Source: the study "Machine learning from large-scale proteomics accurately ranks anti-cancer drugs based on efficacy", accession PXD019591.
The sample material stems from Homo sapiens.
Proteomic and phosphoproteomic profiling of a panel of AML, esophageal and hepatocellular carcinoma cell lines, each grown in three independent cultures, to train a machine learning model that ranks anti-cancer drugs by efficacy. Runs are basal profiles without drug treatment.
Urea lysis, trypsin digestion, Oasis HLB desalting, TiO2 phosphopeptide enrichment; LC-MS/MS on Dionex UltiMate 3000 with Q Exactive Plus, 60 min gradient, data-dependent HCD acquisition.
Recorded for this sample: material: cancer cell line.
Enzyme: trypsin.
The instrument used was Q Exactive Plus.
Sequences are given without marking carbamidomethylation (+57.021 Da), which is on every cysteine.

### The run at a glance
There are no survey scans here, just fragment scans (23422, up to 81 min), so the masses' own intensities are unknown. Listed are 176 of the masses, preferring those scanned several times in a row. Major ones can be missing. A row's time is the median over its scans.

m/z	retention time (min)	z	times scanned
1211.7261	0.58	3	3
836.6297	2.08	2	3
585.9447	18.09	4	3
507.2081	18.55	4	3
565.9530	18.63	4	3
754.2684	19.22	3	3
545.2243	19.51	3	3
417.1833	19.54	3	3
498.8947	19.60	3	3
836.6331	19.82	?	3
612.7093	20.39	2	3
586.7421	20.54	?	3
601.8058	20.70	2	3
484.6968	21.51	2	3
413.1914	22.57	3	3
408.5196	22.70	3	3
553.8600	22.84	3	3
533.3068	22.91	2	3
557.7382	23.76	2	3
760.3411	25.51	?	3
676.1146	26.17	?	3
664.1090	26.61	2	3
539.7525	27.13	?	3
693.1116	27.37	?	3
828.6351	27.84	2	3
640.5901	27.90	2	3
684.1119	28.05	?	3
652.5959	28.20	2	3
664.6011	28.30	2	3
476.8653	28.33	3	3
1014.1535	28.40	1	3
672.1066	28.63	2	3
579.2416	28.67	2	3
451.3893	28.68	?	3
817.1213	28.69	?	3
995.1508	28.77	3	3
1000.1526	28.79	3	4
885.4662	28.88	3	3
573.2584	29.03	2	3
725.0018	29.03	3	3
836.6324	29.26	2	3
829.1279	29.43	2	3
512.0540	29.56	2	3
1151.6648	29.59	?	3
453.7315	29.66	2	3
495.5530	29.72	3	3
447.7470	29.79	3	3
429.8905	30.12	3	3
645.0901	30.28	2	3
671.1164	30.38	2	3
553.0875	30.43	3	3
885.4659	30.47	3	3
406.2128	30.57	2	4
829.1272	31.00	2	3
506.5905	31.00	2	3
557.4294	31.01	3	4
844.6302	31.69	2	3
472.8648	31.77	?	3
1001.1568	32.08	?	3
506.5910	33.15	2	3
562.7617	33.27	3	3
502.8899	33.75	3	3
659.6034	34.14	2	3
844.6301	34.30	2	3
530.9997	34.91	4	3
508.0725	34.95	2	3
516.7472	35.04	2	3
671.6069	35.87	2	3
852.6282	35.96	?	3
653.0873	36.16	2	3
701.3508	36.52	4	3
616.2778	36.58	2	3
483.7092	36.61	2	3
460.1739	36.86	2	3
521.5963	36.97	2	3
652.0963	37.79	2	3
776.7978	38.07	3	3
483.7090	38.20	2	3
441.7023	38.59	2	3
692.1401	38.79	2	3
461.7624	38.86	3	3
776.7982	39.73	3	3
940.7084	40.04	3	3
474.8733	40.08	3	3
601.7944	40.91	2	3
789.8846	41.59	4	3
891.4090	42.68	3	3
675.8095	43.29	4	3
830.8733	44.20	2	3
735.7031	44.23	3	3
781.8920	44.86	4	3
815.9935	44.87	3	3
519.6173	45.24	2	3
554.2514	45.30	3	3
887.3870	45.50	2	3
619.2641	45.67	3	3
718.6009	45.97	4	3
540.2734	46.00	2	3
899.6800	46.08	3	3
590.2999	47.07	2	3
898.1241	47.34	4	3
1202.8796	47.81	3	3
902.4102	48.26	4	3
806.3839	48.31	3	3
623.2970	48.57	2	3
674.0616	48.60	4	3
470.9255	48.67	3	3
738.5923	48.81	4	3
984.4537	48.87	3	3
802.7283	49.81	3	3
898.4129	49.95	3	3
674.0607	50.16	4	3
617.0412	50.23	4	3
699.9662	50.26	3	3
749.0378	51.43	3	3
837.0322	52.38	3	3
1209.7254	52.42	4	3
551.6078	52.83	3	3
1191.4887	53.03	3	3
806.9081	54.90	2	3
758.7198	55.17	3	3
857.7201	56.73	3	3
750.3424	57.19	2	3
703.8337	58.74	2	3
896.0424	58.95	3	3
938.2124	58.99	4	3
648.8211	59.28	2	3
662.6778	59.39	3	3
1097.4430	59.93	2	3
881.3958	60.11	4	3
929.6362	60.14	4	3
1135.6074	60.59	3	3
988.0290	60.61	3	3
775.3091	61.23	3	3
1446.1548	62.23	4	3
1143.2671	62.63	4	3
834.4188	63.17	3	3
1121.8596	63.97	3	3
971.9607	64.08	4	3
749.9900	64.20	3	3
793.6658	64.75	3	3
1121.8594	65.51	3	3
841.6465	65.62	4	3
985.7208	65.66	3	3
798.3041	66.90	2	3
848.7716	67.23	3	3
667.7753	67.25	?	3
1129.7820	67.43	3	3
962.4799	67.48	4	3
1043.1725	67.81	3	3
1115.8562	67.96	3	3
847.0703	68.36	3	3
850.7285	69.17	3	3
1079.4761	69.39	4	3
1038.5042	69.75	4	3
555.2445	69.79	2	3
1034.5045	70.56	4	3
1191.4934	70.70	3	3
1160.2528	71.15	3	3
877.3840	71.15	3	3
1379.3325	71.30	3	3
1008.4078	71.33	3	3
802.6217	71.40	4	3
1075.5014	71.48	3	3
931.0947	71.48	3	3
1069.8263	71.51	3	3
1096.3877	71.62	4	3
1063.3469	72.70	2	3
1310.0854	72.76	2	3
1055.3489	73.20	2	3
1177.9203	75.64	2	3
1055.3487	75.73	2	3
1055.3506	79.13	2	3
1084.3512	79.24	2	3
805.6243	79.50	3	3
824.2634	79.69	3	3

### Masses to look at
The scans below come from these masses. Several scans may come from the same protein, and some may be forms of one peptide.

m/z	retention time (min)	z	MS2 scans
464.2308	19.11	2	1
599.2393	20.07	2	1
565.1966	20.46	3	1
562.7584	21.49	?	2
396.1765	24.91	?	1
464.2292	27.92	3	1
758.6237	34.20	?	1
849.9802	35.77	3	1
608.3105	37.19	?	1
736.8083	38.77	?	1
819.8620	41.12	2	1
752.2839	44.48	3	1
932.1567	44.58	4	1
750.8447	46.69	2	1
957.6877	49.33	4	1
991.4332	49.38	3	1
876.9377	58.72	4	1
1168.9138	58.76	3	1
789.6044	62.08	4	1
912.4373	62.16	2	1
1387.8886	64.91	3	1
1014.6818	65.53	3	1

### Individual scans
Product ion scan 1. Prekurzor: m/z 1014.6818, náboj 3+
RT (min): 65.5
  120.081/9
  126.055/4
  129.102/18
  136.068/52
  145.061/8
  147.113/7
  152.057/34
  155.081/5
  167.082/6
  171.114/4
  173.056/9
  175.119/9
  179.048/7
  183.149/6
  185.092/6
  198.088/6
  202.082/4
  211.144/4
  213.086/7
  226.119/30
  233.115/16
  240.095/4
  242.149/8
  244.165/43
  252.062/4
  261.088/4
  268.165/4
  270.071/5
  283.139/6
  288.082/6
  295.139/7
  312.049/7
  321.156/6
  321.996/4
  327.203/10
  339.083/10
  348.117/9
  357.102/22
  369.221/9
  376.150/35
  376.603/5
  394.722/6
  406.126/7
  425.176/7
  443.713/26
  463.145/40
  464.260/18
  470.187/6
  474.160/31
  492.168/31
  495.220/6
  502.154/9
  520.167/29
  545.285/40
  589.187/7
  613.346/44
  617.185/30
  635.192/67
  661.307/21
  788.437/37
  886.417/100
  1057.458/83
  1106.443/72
Interpretation: DGDS[+79.9663]YDPYDFS[+79.9663]DTEEEMPQVHT[+79.9663]PK (prob. 45%) or DGDS[+79.9663]YDPYDFSDT[+79.9663]EEEMPQVHT[+79.9663]PK (prob. 25%) or DGDS[+79.9663]YDPY[+79.9663]DFSDTEEEMPQVHT[+79.9663]PK (prob. 20%)
The site of the modification is ambiguous.
Ions assigned for the leading candidate: 147.113 [y1 +K] | 244.165 [y2 +P] | 425.176 [y3 +T[+79.9663]] | 661.307 [y5 +VH] | 886.417 [y7 +PQ] | 443.713 [y7++] | 173.056 [b2 +DG] | 288.082 [b3 +D] | 129.102 [y1-H2O] | 327.203 [y3-H3PO4] | 464.260 [y4-H3PO4] | 788.437 [y7-H3PO4] | 394.722 [y7-H3PO4++] | 1106.443 [y18-H3PO4++] | 270.071 [b3-H2O] | 357.102 [b4-H3PO4] | 520.167 [b5-H3PO4] | 635.192 [b6-H3PO4] | 145.061 [a2] | 185.092 [int DP-CO] | 213.086 [int DP] | 226.119 [int PQ] | 261.088 [int EM] | 376.150 [int YDP] | 120.081 [Imm-F]

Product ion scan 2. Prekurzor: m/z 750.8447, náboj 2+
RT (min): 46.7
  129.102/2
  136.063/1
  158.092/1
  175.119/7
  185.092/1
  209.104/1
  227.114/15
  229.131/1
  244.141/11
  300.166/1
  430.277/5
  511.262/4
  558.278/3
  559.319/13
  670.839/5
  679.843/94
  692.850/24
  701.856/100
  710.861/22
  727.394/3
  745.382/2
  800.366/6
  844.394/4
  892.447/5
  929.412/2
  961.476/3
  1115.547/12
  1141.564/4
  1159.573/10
Interpretation: SRPTS[+79.9663]FADELAAR (prob. 85%) or SRPT[+79.9663]SFADELAAR (prob. 10%)
The site of the modification is ambiguous.
Ions assigned for the leading candidate: 175.119 [y1 +R] | 430.277 [y4 +LAA] | 559.319 [y5 +E] | 745.382 [y7 +AD] | 892.447 [y8 +F] | 244.141 [b2 +SR] | 158.092 [y1-NH3] | 229.131 [y2-NH3] | 300.166 [y3-NH3] | 961.476 [y9-H3PO4] | 1159.573 [y11-H3PO4] | 227.114 [b2-NH3] | 511.262 [b5-H3PO4] | 844.394 [b8-H3PO4] | 701.856 [precursor-H3PO4++]

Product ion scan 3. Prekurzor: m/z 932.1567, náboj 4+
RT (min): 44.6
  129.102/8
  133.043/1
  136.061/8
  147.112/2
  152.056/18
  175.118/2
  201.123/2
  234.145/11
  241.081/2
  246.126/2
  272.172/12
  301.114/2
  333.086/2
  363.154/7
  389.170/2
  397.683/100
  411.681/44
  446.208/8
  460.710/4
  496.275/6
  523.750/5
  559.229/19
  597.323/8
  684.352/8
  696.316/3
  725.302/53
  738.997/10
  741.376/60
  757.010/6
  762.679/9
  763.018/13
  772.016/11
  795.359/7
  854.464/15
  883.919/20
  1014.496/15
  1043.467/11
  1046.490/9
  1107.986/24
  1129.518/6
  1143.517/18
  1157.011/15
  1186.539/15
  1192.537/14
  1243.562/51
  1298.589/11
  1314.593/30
Interpretation: not identified

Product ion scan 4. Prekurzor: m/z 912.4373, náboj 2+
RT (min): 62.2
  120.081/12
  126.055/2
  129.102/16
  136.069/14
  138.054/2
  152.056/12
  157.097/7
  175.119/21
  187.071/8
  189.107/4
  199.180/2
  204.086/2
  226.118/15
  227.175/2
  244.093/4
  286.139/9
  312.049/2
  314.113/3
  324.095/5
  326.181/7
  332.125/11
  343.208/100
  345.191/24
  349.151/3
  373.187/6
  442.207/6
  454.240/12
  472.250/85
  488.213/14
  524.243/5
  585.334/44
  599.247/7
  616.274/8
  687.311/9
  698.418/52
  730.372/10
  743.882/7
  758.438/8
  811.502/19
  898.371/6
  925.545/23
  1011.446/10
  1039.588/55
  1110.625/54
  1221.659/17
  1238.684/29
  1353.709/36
Interpretation: GVS[+79.9663]FDQANNLLIEPAR (prob. 99%)
Ions assigned: 175.119 [y1 +R] | 343.208 [y3 +PA] | 472.250 [y4 +E] | 585.334 [y5 +I] | 698.418 [y6 +L] | 811.502 [y7 +L] | 925.545 [y8 +N] | 1039.588 [y9 +N] | 1110.625 [y10 +A] | 1238.684 [y11 +Q] | 1353.709 [y12 +D] | 157.097 [b2 +GV] | 324.095 [b3 +S[+79.9663]] | 326.181 [y3-NH3] | 454.240 [y4-H2O] | 1221.659 [y11-NH3] | 226.118 [b3-H3PO4] | 373.187 [b4-H3PO4] | 488.213 [b5-H3PO4] | 616.274 [b6-H3PO4] | 687.311 [b7-H3PO4] | 129.102 [a2] | 199.180 [int LL-CO] | 227.175 [int LL] | 244.093 [int DQ] | 120.081 [Imm-F]

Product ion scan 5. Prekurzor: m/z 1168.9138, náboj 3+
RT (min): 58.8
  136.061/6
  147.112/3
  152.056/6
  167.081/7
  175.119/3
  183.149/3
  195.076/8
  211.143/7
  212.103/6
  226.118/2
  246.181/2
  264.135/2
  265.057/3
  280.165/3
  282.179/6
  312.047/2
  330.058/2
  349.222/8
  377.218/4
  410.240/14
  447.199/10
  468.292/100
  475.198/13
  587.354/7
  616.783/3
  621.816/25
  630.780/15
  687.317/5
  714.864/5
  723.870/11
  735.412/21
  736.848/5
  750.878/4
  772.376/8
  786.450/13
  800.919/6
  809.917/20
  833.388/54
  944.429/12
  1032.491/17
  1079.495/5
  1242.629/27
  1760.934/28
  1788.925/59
Interpretation: GSVPSPSPRPQALDATQVPS[+79.9663]PLPLAQPST[+79.9663]PPVR (prob. 45%) or GSVPSPSPRPQALDATQVPS[+79.9663]PLPLAQPS[+79.9663]TPPVR (prob. 10%)
The site of the modification is ambiguous.
Ions assigned for the leading candidate: 175.119 [y1 +R] | 468.292 [y4 +PPV] | 833.388 [y7 +PST[+79.9663]] | 1032.491 [y9 +AQ] | 1242.629 [y11 +PL] | 621.816 [y11++] | 1788.925 [b18] | 735.412 [y7-H3PO4] | 944.429 [y8-NH3] | 809.917 [y15-H3PO4++] | 226.118 [b3-H2O] | 1760.934 [a18] | 183.149 [int PL-CO] | 211.143 [int PL] | 265.057 [int PS[+79.9663]] | 282.179 [int PLA] | 410.240 [int PQAL] | 475.198 [int PS[+79.9663]PL]

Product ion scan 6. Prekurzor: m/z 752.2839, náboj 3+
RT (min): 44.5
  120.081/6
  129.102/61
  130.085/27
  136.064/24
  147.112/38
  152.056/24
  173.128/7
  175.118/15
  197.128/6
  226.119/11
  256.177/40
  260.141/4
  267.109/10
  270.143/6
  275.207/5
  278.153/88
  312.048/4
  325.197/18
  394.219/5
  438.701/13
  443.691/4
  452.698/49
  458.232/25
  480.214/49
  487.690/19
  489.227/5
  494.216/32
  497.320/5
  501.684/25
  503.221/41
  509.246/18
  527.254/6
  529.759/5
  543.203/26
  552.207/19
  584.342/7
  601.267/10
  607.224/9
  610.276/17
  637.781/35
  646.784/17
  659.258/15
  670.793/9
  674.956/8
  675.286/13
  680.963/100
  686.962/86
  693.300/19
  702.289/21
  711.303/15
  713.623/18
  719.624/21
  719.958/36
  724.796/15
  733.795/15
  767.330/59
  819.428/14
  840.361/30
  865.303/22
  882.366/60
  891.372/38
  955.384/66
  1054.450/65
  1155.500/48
Interpretation: RVS[+79.9663]S[+79.9663]DEEHTVDSCISDMK (prob. 99%)
Ions assigned: 147.112 [y1 +K] | 278.153 [y2 +M] | 480.214 [y4 +SD] | 840.361 [y7 +SCI] | 955.384 [y8 +D] | 1054.450 [y9 +V] | 1155.500 [y10 +T] | 646.784 [y11++ +H] | 711.303 [y12++ +E] | 256.177 [b2 +RV] | 129.102 [y1-H2O] | 130.085 [y1-NH3] | 260.141 [y2-H2O] | 637.781 [y11-H2O++] | 120.081 [b2-NH3++] | 325.197 [b3-H3PO4] | 607.224 [b5-H3PO4] | 865.303 [b7-H3PO4] | 501.684 [b8-H3PO4++] | 552.207 [b9-H3PO4++] | 659.258 [b11-H3PO4++] | 719.624 [precursor-H3PO4+++] | 267.109 [int EH] | 719.958 [precursor-H3PO4+++ iso1]

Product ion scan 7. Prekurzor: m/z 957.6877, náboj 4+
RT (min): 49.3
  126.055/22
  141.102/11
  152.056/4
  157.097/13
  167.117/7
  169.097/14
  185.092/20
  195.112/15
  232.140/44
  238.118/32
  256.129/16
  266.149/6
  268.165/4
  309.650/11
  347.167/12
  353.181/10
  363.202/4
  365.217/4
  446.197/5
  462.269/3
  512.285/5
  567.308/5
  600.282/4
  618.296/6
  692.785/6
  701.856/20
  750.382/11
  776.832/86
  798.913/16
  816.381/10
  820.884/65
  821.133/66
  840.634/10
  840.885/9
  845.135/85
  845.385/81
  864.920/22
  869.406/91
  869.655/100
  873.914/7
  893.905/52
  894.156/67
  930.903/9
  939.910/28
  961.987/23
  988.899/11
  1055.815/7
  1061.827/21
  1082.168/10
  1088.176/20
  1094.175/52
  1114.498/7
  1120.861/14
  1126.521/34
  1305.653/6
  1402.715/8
Interpretation: SPAPPPPAVFPAARPEPGDGLSS[+79.9663]PAGGSYETGDRDDGR (prob. 70%) or SPAPPPPAVFPAARPEPGDGLS[+79.9663]SPAGGSYETGDRDDGR (prob. 20%)
The site of the modification is ambiguous.
Ions assigned for the leading candidate: 232.140 [y2 +GR] | 347.167 [y3 +D] | 618.296 [y5 +RD] | 309.650 [y5++] | 446.197 [y8++ +TGD] | 692.785 [y13++] | 776.832 [y15++ +PA] | 988.899 [y19++] | 893.905 [y35++++] | 185.092 [b2 +SP] | 256.129 [b3 +A] | 353.181 [b4 +P] | 600.282 [y5-H2O] | 939.910 [y19-H3PO4++] | 238.118 [b3-H2O] | 157.097 [a2] | 266.149 [int PAP] | 268.165 [int PAV] | 363.202 [int PAPP] | 365.217 [int PPAV] | 462.269 [int PPPAV] | 512.285 [int PPAVF] | 894.156 [y35++++ iso1]

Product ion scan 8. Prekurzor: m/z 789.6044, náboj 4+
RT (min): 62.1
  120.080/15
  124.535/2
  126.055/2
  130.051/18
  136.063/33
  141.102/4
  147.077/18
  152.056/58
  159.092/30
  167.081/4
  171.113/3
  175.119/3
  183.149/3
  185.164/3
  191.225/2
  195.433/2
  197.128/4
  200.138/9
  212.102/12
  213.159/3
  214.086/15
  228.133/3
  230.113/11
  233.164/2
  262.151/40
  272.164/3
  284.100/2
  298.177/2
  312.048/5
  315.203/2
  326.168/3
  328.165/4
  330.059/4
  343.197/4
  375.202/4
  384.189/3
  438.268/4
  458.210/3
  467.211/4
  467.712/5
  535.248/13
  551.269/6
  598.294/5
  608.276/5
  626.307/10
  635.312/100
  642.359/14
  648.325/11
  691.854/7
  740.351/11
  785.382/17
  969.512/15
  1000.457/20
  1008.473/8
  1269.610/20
Interpretation: ASALLFS[+79.9663]SDEEDQWNIPASQTHLASDSR (prob. 50%) or ASALLFSS[+79.9663]DEEDQWNIPASQTHLASDSR (prob. 40%)
The site of the modification is ambiguous.
Ions assigned for the leading candidate: 175.119 [y1 +R] | 262.151 [y2 +S] | 535.248 [y5 +ASD] | 648.325 [y6 +L] | 785.382 [y7 +H] | 551.269 [y10++ +SQT] | 1269.610 [y12 +PA] | 635.312 [y12++] | 691.854 [y13++ +I] | 230.113 [b3 +ASA] | 343.197 [b4 +L] | 384.189 [y7-H2O++] | 626.307 [y12-H2O++] | 740.351 [y14-NH3++] | 212.102 [b3-H2O] | 438.268 [b5-H2O] | 315.203 [a4] | 200.138 [int NI-CO] | 228.133 [int NI] | 120.080 [Imm-F] | 159.092 [Imm-W]

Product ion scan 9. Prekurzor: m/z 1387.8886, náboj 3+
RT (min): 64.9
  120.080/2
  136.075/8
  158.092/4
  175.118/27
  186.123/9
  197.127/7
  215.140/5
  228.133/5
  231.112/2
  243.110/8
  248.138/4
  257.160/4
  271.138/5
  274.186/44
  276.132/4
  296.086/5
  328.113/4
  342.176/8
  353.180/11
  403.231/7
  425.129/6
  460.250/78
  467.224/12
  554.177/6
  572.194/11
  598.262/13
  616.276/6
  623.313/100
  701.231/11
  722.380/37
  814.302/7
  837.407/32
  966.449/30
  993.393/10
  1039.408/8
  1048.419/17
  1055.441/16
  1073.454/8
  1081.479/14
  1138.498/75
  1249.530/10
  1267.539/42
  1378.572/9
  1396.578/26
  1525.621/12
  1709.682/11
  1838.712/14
Interpretation: EIQNMDDNIDETYGVNVQFES[+79.9663]DEEEGDEDVYGEVR (prob. 98%)
Ions assigned: 175.118 [y1 +R] | 274.186 [y2 +V] | 403.231 [y3 +E] | 460.250 [y4 +G] | 623.313 [y5 +Y] | 722.380 [y6 +V] | 837.407 [y7 +D] | 966.449 [y8 +E] | 1081.479 [y9 +D] | 1138.498 [y10 +G] | 1267.539 [y11 +E] | 1396.578 [y12 +E] | 1525.621 [y13 +E] | 616.276 [b5] | 1073.454 [b9] | 158.092 [y1-NH3] | 257.160 [y2-NH3] | 1249.530 [y11-H2O] | 1378.572 [y12-H2O] | 1709.682 [y15-H3PO4] | 1838.712 [y16-H3PO4] | 993.393 [y17-H3PO4++] | 353.180 [b3-H2O] | 467.224 [b4-H2O] | 598.262 [b5-H2O] | 1055.441 [b9-H2O] | 215.140 [a2] | 228.133 [int NI] | 243.110 [int QN] | 248.138 [int QF-CO] | 271.138 [int GVN] | 276.132 [int QF] | 342.176 [int NVQ] | 120.080 [Imm-F] | 136.075 [Imm-Y]

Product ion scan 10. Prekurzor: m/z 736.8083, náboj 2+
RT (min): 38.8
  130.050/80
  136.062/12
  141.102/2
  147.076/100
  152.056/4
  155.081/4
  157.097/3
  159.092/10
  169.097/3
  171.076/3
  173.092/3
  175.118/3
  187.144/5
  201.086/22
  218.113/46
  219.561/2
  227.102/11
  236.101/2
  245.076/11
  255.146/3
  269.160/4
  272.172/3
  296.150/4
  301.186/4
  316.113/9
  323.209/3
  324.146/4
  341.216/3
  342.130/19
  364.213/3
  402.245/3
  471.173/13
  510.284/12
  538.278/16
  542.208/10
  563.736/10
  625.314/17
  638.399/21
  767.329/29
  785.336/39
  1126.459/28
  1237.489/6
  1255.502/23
Interpretation: LTWHSCPEDEAQ (prob. 99%)
Ions assigned: 147.076 [y1 +Q] | 218.113 [y2 +A] | 538.278 [b4] | 625.314 [b5 +S] | 785.336 [b6 +C] | 1126.459 [b9 +PED] | 563.736 [b9++] | 1255.502 [b10 +E] | 130.050 [y1-NH3] | 201.086 [y2-NH3] | 767.329 [b6-H2O] | 1237.489 [b10-H2O] | 187.144 [a2] | 510.284 [a4] | 227.102 [int PE] | 245.076 [int ED] | 296.150 [int WH-CO] | 316.113 [int DEA] | 324.146 [int WH] | 342.130 [int PED] | 471.173 [int PEDE] | 542.208 [int PEDEA] | 159.092 [Imm-W]

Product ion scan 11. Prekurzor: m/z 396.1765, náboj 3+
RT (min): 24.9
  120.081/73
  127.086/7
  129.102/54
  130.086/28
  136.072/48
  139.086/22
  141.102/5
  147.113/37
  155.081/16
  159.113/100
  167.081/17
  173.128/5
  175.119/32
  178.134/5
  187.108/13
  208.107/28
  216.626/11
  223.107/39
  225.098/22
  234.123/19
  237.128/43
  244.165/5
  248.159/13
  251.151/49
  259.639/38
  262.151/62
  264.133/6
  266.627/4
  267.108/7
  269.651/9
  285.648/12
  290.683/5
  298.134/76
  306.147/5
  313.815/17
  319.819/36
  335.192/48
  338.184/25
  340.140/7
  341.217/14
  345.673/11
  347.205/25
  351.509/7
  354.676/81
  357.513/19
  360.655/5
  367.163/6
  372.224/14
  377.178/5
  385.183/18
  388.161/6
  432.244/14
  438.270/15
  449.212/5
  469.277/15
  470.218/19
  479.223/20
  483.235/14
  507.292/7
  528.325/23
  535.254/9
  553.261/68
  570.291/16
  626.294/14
Interpretation: LHSYSS[+79.9663]PSTK (prob. 60%) or LHSYS[+79.9663]SPSTK (prob. 30%)
The site of the modification is ambiguous.
Ions assigned for the leading candidate: 147.113 [y1 +K] | 248.159 [y2 +T] | 335.192 [y3 +S] | 432.244 [y4 +P] | 216.626 [y4++] | 251.151 [b2 +LH] | 338.184 [b3 +S] | 129.102 [y1-H2O] | 130.086 [y1-NH3] | 483.235 [b4-H2O]

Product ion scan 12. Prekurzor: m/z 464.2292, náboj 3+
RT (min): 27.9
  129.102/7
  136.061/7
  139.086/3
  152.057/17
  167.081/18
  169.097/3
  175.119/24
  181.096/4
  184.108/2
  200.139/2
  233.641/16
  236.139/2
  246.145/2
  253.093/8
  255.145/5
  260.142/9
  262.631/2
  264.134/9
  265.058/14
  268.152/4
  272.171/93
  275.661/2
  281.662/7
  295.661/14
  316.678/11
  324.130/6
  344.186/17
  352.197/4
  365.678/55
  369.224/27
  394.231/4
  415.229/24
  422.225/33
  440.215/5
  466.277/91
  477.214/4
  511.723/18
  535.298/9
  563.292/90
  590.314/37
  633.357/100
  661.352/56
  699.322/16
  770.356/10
Interpretation: RHGAPAAPS[+79.9663]PPPR (prob. 99%)
Ions assigned: 175.119 [y1 +R] | 272.171 [y2 +P] | 369.224 [y3 +P] | 466.277 [y4 +P] | 233.641 [y4++] | 422.225 [b4] | 260.142 [b5++ +P] | 590.314 [b6 +A] | 295.661 [b6++] | 661.352 [b7 +A] | 255.145 [y2-NH3] | 352.197 [y3-NH3] | 535.298 [y5-H3PO4] | 268.152 [y5-H3PO4++] | 316.678 [y6-H3PO4++] | 394.231 [a4] | 633.357 [a7] | 169.097 [int AP] | 265.058 [int PS[+79.9663]]

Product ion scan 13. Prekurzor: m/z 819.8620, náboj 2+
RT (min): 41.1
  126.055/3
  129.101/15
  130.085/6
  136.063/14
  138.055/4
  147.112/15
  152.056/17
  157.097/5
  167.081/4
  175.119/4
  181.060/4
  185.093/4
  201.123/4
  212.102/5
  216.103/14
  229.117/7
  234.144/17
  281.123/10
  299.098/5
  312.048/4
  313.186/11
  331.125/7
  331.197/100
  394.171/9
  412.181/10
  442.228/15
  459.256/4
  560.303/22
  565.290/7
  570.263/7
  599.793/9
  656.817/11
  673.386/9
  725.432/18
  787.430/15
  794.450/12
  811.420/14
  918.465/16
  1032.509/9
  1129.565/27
Interpretation: LDNS[+79.9663]PNMNITQPSK (prob. 99%)
Ions assigned: 147.112 [y1 +K] | 234.144 [y2 +S] | 331.197 [y3 +P] | 459.256 [y4 +Q] | 560.303 [y5 +T] | 673.386 [y6 +I] | 787.430 [y7 +N] | 918.465 [y8 +M] | 1032.509 [y9 +N] | 1129.565 [y10 +P] | 565.290 [y10++] | 229.117 [b2 +LD] | 129.101 [y1-H2O] | 130.085 [y1-NH3] | 313.186 [y3-H2O] | 442.228 [y4-NH3] | 599.793 [y11-H3PO4++] | 656.817 [y12-H3PO4++] | 412.181 [b4-H3PO4] | 201.123 [a2] | 157.097 [int PS-CO] | 167.081 [int PS-H2O] | 185.093 [int PS] | 212.102 [int PN]

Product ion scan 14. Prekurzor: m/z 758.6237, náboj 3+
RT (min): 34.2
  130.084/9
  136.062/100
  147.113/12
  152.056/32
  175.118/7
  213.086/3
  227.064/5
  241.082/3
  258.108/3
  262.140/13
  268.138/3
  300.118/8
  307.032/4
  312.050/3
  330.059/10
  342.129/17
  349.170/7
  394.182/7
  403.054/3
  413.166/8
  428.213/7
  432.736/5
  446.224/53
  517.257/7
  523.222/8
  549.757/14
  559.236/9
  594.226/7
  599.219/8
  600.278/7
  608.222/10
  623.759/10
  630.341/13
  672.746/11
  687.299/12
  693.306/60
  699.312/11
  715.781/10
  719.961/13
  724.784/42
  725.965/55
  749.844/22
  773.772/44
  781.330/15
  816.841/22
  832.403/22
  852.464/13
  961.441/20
Interpretation: [-17.0265]-QRGS[+79.9663]ETGS[+79.9663]ETHESDLAPSDK (prob. 70%) or [-17.0265]-QRGS[+79.9663]ET[+79.9663]GSETHESDLAPSDK (prob. 15%) or [-17.0265]-QRGS[+79.9663]ETGSET[+79.9663]HESDLAPSDK (prob. 5%)
The site of the modification is ambiguous.
Ions assigned for the leading candidate: 147.113 [y1 +K] | 262.140 [y2 +D] | 349.170 [y3 +S] | 446.224 [y4 +P] | 517.257 [y5 +A] | 630.341 [y6 +L] | 832.403 [y8 +SD] | 961.441 [y9 +E] | 549.757 [y10++ +H] | 600.278 [y11++ +T] | 268.138 [b2 +[-17.0265]-QR] | 130.084 [y1-NH3] | 428.213 [y4-H2O] | 699.312 [y13-H3PO4++] | 394.182 [b4-H3PO4] | 523.222 [b5-H3PO4] | 608.222 [b11-H3PO4++] | 672.746 [b12-H3PO4++] | 773.772 [b14-H3PO4++] | 725.965 [precursor-H3PO4+++] | 300.118 [int PSD]

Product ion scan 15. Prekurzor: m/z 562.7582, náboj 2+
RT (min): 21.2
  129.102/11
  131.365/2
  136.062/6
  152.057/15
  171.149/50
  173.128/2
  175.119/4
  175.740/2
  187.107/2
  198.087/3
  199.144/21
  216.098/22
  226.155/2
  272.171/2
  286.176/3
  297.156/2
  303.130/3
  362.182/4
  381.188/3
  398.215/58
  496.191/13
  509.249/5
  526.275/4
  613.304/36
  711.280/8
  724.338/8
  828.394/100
Interpretation: VVSQSQPGS[+79.9663]R (prob. 99%)
Ions assigned: 175.119 [y1 +R] | 496.191 [y4 +PGS[+79.9663]] | 711.280 [y6 +SQ] | 199.144 [b2 +VV] | 286.176 [b3 +S] | 398.215 [y4-H3PO4] | 526.275 [y5-H3PO4] | 613.304 [y6-H3PO4] | 828.394 [y8-H3PO4] | 171.149 [a2] | 187.107 [int VS] | 198.087 [int SQ-H2O] | 216.098 [int SQ] | 303.130 [int SQS]

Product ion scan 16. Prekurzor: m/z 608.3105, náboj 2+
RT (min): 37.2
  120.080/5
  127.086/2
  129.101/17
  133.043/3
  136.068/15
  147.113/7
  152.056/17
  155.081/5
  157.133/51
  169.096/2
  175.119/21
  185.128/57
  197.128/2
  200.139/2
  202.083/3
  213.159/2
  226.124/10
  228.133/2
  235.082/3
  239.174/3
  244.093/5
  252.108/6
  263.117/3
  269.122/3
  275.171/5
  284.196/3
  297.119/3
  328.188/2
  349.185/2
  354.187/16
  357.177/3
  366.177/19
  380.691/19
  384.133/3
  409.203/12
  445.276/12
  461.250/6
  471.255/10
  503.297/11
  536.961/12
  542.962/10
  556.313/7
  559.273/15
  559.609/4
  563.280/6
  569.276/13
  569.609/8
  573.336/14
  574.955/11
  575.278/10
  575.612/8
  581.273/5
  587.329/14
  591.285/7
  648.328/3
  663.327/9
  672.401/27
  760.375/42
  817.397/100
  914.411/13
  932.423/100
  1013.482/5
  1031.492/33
Interpretation: ALVDGPCTQVR (prob. 99%)
Ions assigned: 175.119 [y1 +R] | 503.297 [y4 +TQV] | 663.327 [y5 +C] | 760.375 [y6 +P] | 380.691 [y6++] | 817.397 [y7 +G] | 409.203 [y7++] | 932.423 [y8 +D] | 1031.492 [y9 +V] | 185.128 [b2 +AL] | 284.196 [b3 +V] | 914.411 [y8-H2O] | 1013.482 [y9-H2O] | 157.133 [a2] | 127.086 [int GP-CO] | 155.081 [int GP] | 200.139 [int QV-CO] | 213.159 [int LV] | 228.133 [int QV] | 328.188 [int LVD] | 133.043 [Imm-C(cam)]

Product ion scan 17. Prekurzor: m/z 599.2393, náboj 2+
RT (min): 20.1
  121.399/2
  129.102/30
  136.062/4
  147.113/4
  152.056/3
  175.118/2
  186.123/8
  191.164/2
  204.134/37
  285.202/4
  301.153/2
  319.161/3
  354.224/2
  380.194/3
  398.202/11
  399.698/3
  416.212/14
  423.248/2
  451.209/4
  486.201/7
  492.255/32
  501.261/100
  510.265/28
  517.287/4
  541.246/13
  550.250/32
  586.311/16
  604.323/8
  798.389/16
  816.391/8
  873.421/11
Interpretation: KRS[+79.9663]YS[+79.9663]PDGK (prob. 95%)
Ions assigned: 147.113 [y1 +K] | 204.134 [y2 +G] | 319.161 [y3 +D] | 416.212 [y4 +P] | 285.202 [b2 +KR] | 129.102 [y1-H2O] | 186.123 [y2-H2O] | 301.153 [y3-H2O] | 398.202 [y4-H2O] | 486.201 [y8-H3PO4++] | 354.224 [b3-H3PO4] | 517.287 [b4-H3PO4] | 550.250 [precursor-H3PO4++]

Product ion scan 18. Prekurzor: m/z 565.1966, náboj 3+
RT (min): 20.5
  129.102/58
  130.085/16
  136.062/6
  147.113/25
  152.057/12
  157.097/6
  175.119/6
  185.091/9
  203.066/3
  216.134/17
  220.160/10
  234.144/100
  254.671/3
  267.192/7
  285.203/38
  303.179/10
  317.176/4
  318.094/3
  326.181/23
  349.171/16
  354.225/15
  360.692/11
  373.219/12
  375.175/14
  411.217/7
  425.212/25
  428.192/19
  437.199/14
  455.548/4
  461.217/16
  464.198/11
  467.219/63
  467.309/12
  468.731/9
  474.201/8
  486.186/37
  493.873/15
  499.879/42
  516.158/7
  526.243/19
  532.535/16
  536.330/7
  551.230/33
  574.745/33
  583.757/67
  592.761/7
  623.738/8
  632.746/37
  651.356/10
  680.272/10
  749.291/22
Interpretation: RKS[+79.9663]LS[+79.9663]DS[+79.9663]ESDDSK (prob. 95%)
Ions assigned: 147.113 [y1 +K] | 234.144 [y2 +S] | 349.171 [y3 +D] | 464.198 [y4 +D] | 551.230 [y5 +S] | 680.272 [y6 +E] | 285.203 [b2 +RK] | 129.102 [y1-H2O] | 130.085 [y1-NH3] | 216.134 [y2-H2O] | 749.291 [y7-H3PO4] | 516.158 [y9-H3PO4++] | 267.192 [b2-H2O] | 354.225 [b3-H3PO4] | 467.309 [b4-H3PO4] | 532.535 [precursor-H3PO4+++] | 318.094 [int SDD]

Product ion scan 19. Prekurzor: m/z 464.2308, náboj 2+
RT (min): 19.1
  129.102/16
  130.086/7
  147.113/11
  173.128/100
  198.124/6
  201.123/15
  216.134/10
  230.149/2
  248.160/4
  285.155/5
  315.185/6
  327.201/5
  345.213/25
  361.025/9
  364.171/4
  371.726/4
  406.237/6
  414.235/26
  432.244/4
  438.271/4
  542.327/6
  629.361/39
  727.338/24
Interpretation: SLSKS[+79.9663]PTK (prob. 75%) or SLS[+79.9663]KSPTK (prob. 20%)
The site of the modification is ambiguous.
Ions assigned for the leading candidate: 147.113 [y1 +K] | 248.160 [y2 +T] | 345.213 [y3 +P] | 727.338 [y6 +SKS[+79.9663]] | 364.171 [y6++] | 201.123 [b2 +SL] | 129.102 [y1-H2O] | 130.086 [y1-NH3] | 230.149 [y2-H2O] | 327.201 [y3-H2O] | 414.235 [y4-H3PO4] | 542.327 [y5-H3PO4] | 629.361 [y6-H3PO4] | 315.185 [y6-H3PO4++] | 371.726 [y7-H3PO4++] | 173.128 [a2] | 198.124 [int SK-H2O] | 216.134 [int SK]

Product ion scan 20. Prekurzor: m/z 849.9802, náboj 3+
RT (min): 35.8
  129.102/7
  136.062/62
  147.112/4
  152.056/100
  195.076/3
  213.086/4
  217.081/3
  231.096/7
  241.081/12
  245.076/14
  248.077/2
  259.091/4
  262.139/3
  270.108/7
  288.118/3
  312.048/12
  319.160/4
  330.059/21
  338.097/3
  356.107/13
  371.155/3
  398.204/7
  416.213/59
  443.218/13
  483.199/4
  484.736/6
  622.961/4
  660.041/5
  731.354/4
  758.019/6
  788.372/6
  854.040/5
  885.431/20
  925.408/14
Interpretation: EEDEPEERS[+79.9663]GDET[+79.9663]PGSEVPGDK (prob. 90%)
Ions assigned: 147.112 [y1 +K] | 262.139 [y2 +D] | 319.160 [y3 +G] | 416.213 [y4 +P] | 731.354 [y7 +SEV] | 788.372 [y8 +G] | 885.431 [y9 +P] | 443.218 [y9++] | 259.091 [b2 +EE] | 129.102 [y1-H2O] | 398.204 [y4-H2O] | 484.736 [y10-H3PO4++] | 241.081 [b2-H2O] | 356.107 [b3-H2O] | 231.096 [a2] | 270.108 [int PGD] | 371.155 [int PGSE]

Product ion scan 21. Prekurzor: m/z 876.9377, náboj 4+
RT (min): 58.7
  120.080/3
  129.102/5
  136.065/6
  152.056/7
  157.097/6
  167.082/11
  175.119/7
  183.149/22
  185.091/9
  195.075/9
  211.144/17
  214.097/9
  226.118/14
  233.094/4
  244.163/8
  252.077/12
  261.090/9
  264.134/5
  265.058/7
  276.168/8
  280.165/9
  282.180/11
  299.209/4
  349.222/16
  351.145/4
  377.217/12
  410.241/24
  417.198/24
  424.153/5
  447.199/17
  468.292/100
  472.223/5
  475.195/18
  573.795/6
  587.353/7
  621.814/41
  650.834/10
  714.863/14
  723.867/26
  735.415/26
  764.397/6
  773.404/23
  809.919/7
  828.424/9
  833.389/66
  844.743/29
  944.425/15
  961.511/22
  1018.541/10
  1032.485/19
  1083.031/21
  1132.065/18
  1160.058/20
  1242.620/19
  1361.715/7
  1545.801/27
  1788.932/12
Interpretation: GSVPSPSPRPQALDATQVPS[+79.9663]PLPLAQPST[+79.9663]PPVR (prob. 45%) or GSVPSPSPRPQALDATQVPS[+79.9663]PLPLAQPS[+79.9663]TPPVR (prob. 5%)
The site of the modification is ambiguous.
Ions assigned for the leading candidate: 175.119 [y1 +R] | 468.292 [y4 +PPV] | 833.389 [y7 +PST[+79.9663]] | 417.198 [y7++] | 1032.485 [y9 +AQ] | 1242.620 [y11 +PL] | 621.814 [y11++] | 1788.932 [b18] | 1132.065 [b22++] | 276.168 [y5-H3PO4++] | 735.415 [y7-H3PO4] | 944.425 [y8-NH3] | 472.223 [y8-H2O++] | 809.919 [y15-H3PO4++] | 226.118 [b3-H2O] | 157.097 [int PS-CO] | 167.082 [int PS-H2O] | 183.149 [int PL-CO] | 185.091 [int PS] | 211.144 [int PL] | 265.058 [int PS[+79.9663]] | 282.180 [int PLA] | 410.241 [int PQAL] | 475.195 [int PS[+79.9663]PL]

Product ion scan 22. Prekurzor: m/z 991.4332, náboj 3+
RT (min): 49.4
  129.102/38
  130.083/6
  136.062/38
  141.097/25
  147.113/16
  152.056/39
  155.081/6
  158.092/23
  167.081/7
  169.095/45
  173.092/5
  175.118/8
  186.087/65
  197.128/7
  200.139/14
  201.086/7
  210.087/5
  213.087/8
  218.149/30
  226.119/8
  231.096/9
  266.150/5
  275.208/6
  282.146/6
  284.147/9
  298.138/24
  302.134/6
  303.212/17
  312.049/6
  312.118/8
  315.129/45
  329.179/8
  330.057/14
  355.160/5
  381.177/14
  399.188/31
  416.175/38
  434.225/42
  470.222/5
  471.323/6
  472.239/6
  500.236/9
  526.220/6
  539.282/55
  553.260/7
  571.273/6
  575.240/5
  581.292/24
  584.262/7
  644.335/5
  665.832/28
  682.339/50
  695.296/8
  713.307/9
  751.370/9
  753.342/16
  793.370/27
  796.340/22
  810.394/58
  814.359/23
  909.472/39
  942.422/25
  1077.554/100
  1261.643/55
Interpretation: NAETPAETPTTAEACS[+79.9663]PSPAVQTFSEAK (prob. 95%)
Ions assigned: 147.113 [y1 +K] | 218.149 [y2 +A] | 434.225 [y4 +SE] | 581.292 [y5 +F] | 682.339 [y6 +T] | 810.394 [y7 +Q] | 909.472 [y8 +V] | 1077.554 [y10 +PA] | 539.282 [y10++] | 1261.643 [y12 +PS] | 186.087 [b2 +NA] | 315.129 [b3 +E] | 416.175 [b4 +T] | 584.262 [b6 +PA] | 713.307 [b7 +E] | 814.359 [b8 +T] | 129.102 [y1-H2O] | 200.139 [y2-H2O] | 329.179 [y3-H2O] | 282.146 [y5-H2O++] | 793.370 [y7-NH3] | 665.832 [y13-H3PO4++] | 695.296 [b7-H2O] | 796.340 [b8-H2O] | 158.092 [a2] | 155.081 [int TA-H2O] | 173.092 [int TA] | 201.086 [int AE] | 213.087 [int ET-H2O] | 231.096 [int ET] | 298.138 [int PAE] | 302.134 [int AET] | 399.188 [int AETP] | 500.236 [int PTTAE] | 571.273 [int PTTAEA] | 644.335 [int PAVQTF]

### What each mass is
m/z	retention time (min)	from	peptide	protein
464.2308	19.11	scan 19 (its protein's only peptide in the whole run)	SLSKS[+79.9663]PTK (site uncertain)	ZNF326 (rests on one peptide)
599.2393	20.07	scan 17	KRS[+79.9663]YS[+79.9663]PDGK	MATR3
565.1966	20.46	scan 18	RKS[+79.9663]LS[+79.9663]DS[+79.9663]ESDDSK	CBX3
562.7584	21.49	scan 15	VVSQSQPGS[+79.9663]R	a variant or close relative of CLASP1
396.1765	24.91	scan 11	LHSYSS[+79.9663]PSTK (site uncertain)	RBM15
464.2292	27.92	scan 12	RHGAPAAPS[+79.9663]PPPR	TBC1D10B
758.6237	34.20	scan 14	[-17.0265]-QRGS[+79.9663]ETGS[+79.9663]ETHESDLAPSDK (site uncertain)	PRRC2A
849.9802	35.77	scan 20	EEDEPEERS[+79.9663]GDET[+79.9663]PGSEVPGDK	HNRNPUL2
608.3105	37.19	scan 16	ALVDGPCTQVR	RPL14
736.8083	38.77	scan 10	LTWHSCPEDEAQ	CBX3
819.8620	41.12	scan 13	LDNS[+79.9663]PNMNITQPSK	NCOA3
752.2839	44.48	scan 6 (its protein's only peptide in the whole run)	RVS[+79.9663]S[+79.9663]DEEHTVDSCISDMK	USP34 (rests on one peptide)
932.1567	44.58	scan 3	unlabelled	-
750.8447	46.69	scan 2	SRPTS[+79.9663]FADELAAR (site uncertain)	WASHC2A (or a close relative)
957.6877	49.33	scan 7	SPAPPPPAVFPAARPEPGDGLSS[+79.9663]PAGGSYETGDRDDGR (site uncertain)	MEF2D
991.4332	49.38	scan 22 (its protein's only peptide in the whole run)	NAETPAETPTTAEACS[+79.9663]PSPAVQTFSEAK	ZBTB40 (rests on one peptide)
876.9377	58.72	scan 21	GSVPSPSPRPQALDATQVPS[+79.9663]PLPLAQPST[+79.9663]PPVR (only a guess)	MED26, if the peptide is right
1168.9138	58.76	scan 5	GSVPSPSPRPQALDATQVPS[+79.9663]PLPLAQPST[+79.9663]PPVR (only a guess)	MED26, if the peptide is right
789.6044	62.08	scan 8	ASALLFS[+79.9663]SDEEDQWNIPASQTHLASDSR (site uncertain)	WASHC2A (or a close relative)
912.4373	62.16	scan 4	GVS[+79.9663]FDQANNLLIEPAR	SCRIB
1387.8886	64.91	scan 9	EIQNMDDNIDETYGVNVQFES[+79.9663]DEEEGDEDVYGEVR	SNRNP200
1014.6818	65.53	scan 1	DGDS[+79.9663]YDPYDFS[+79.9663]DTEEEMPQVHT[+79.9663]PK (site uncertain)	MCM3

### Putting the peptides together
- Scans 2 and 8: 2 peptides of WASH complex subunit 2A (WASHC2A, Q641Q2). These scans cover residues 284-296 and 613-640 of its 1341 residues. Each could also come from a close relative.
- Scans 10 and 18: 2 peptides of Chromobox protein homolog 3 (CBX3, Q13185). These scans cover residues 91-103 and 172-183 of its 183 residues.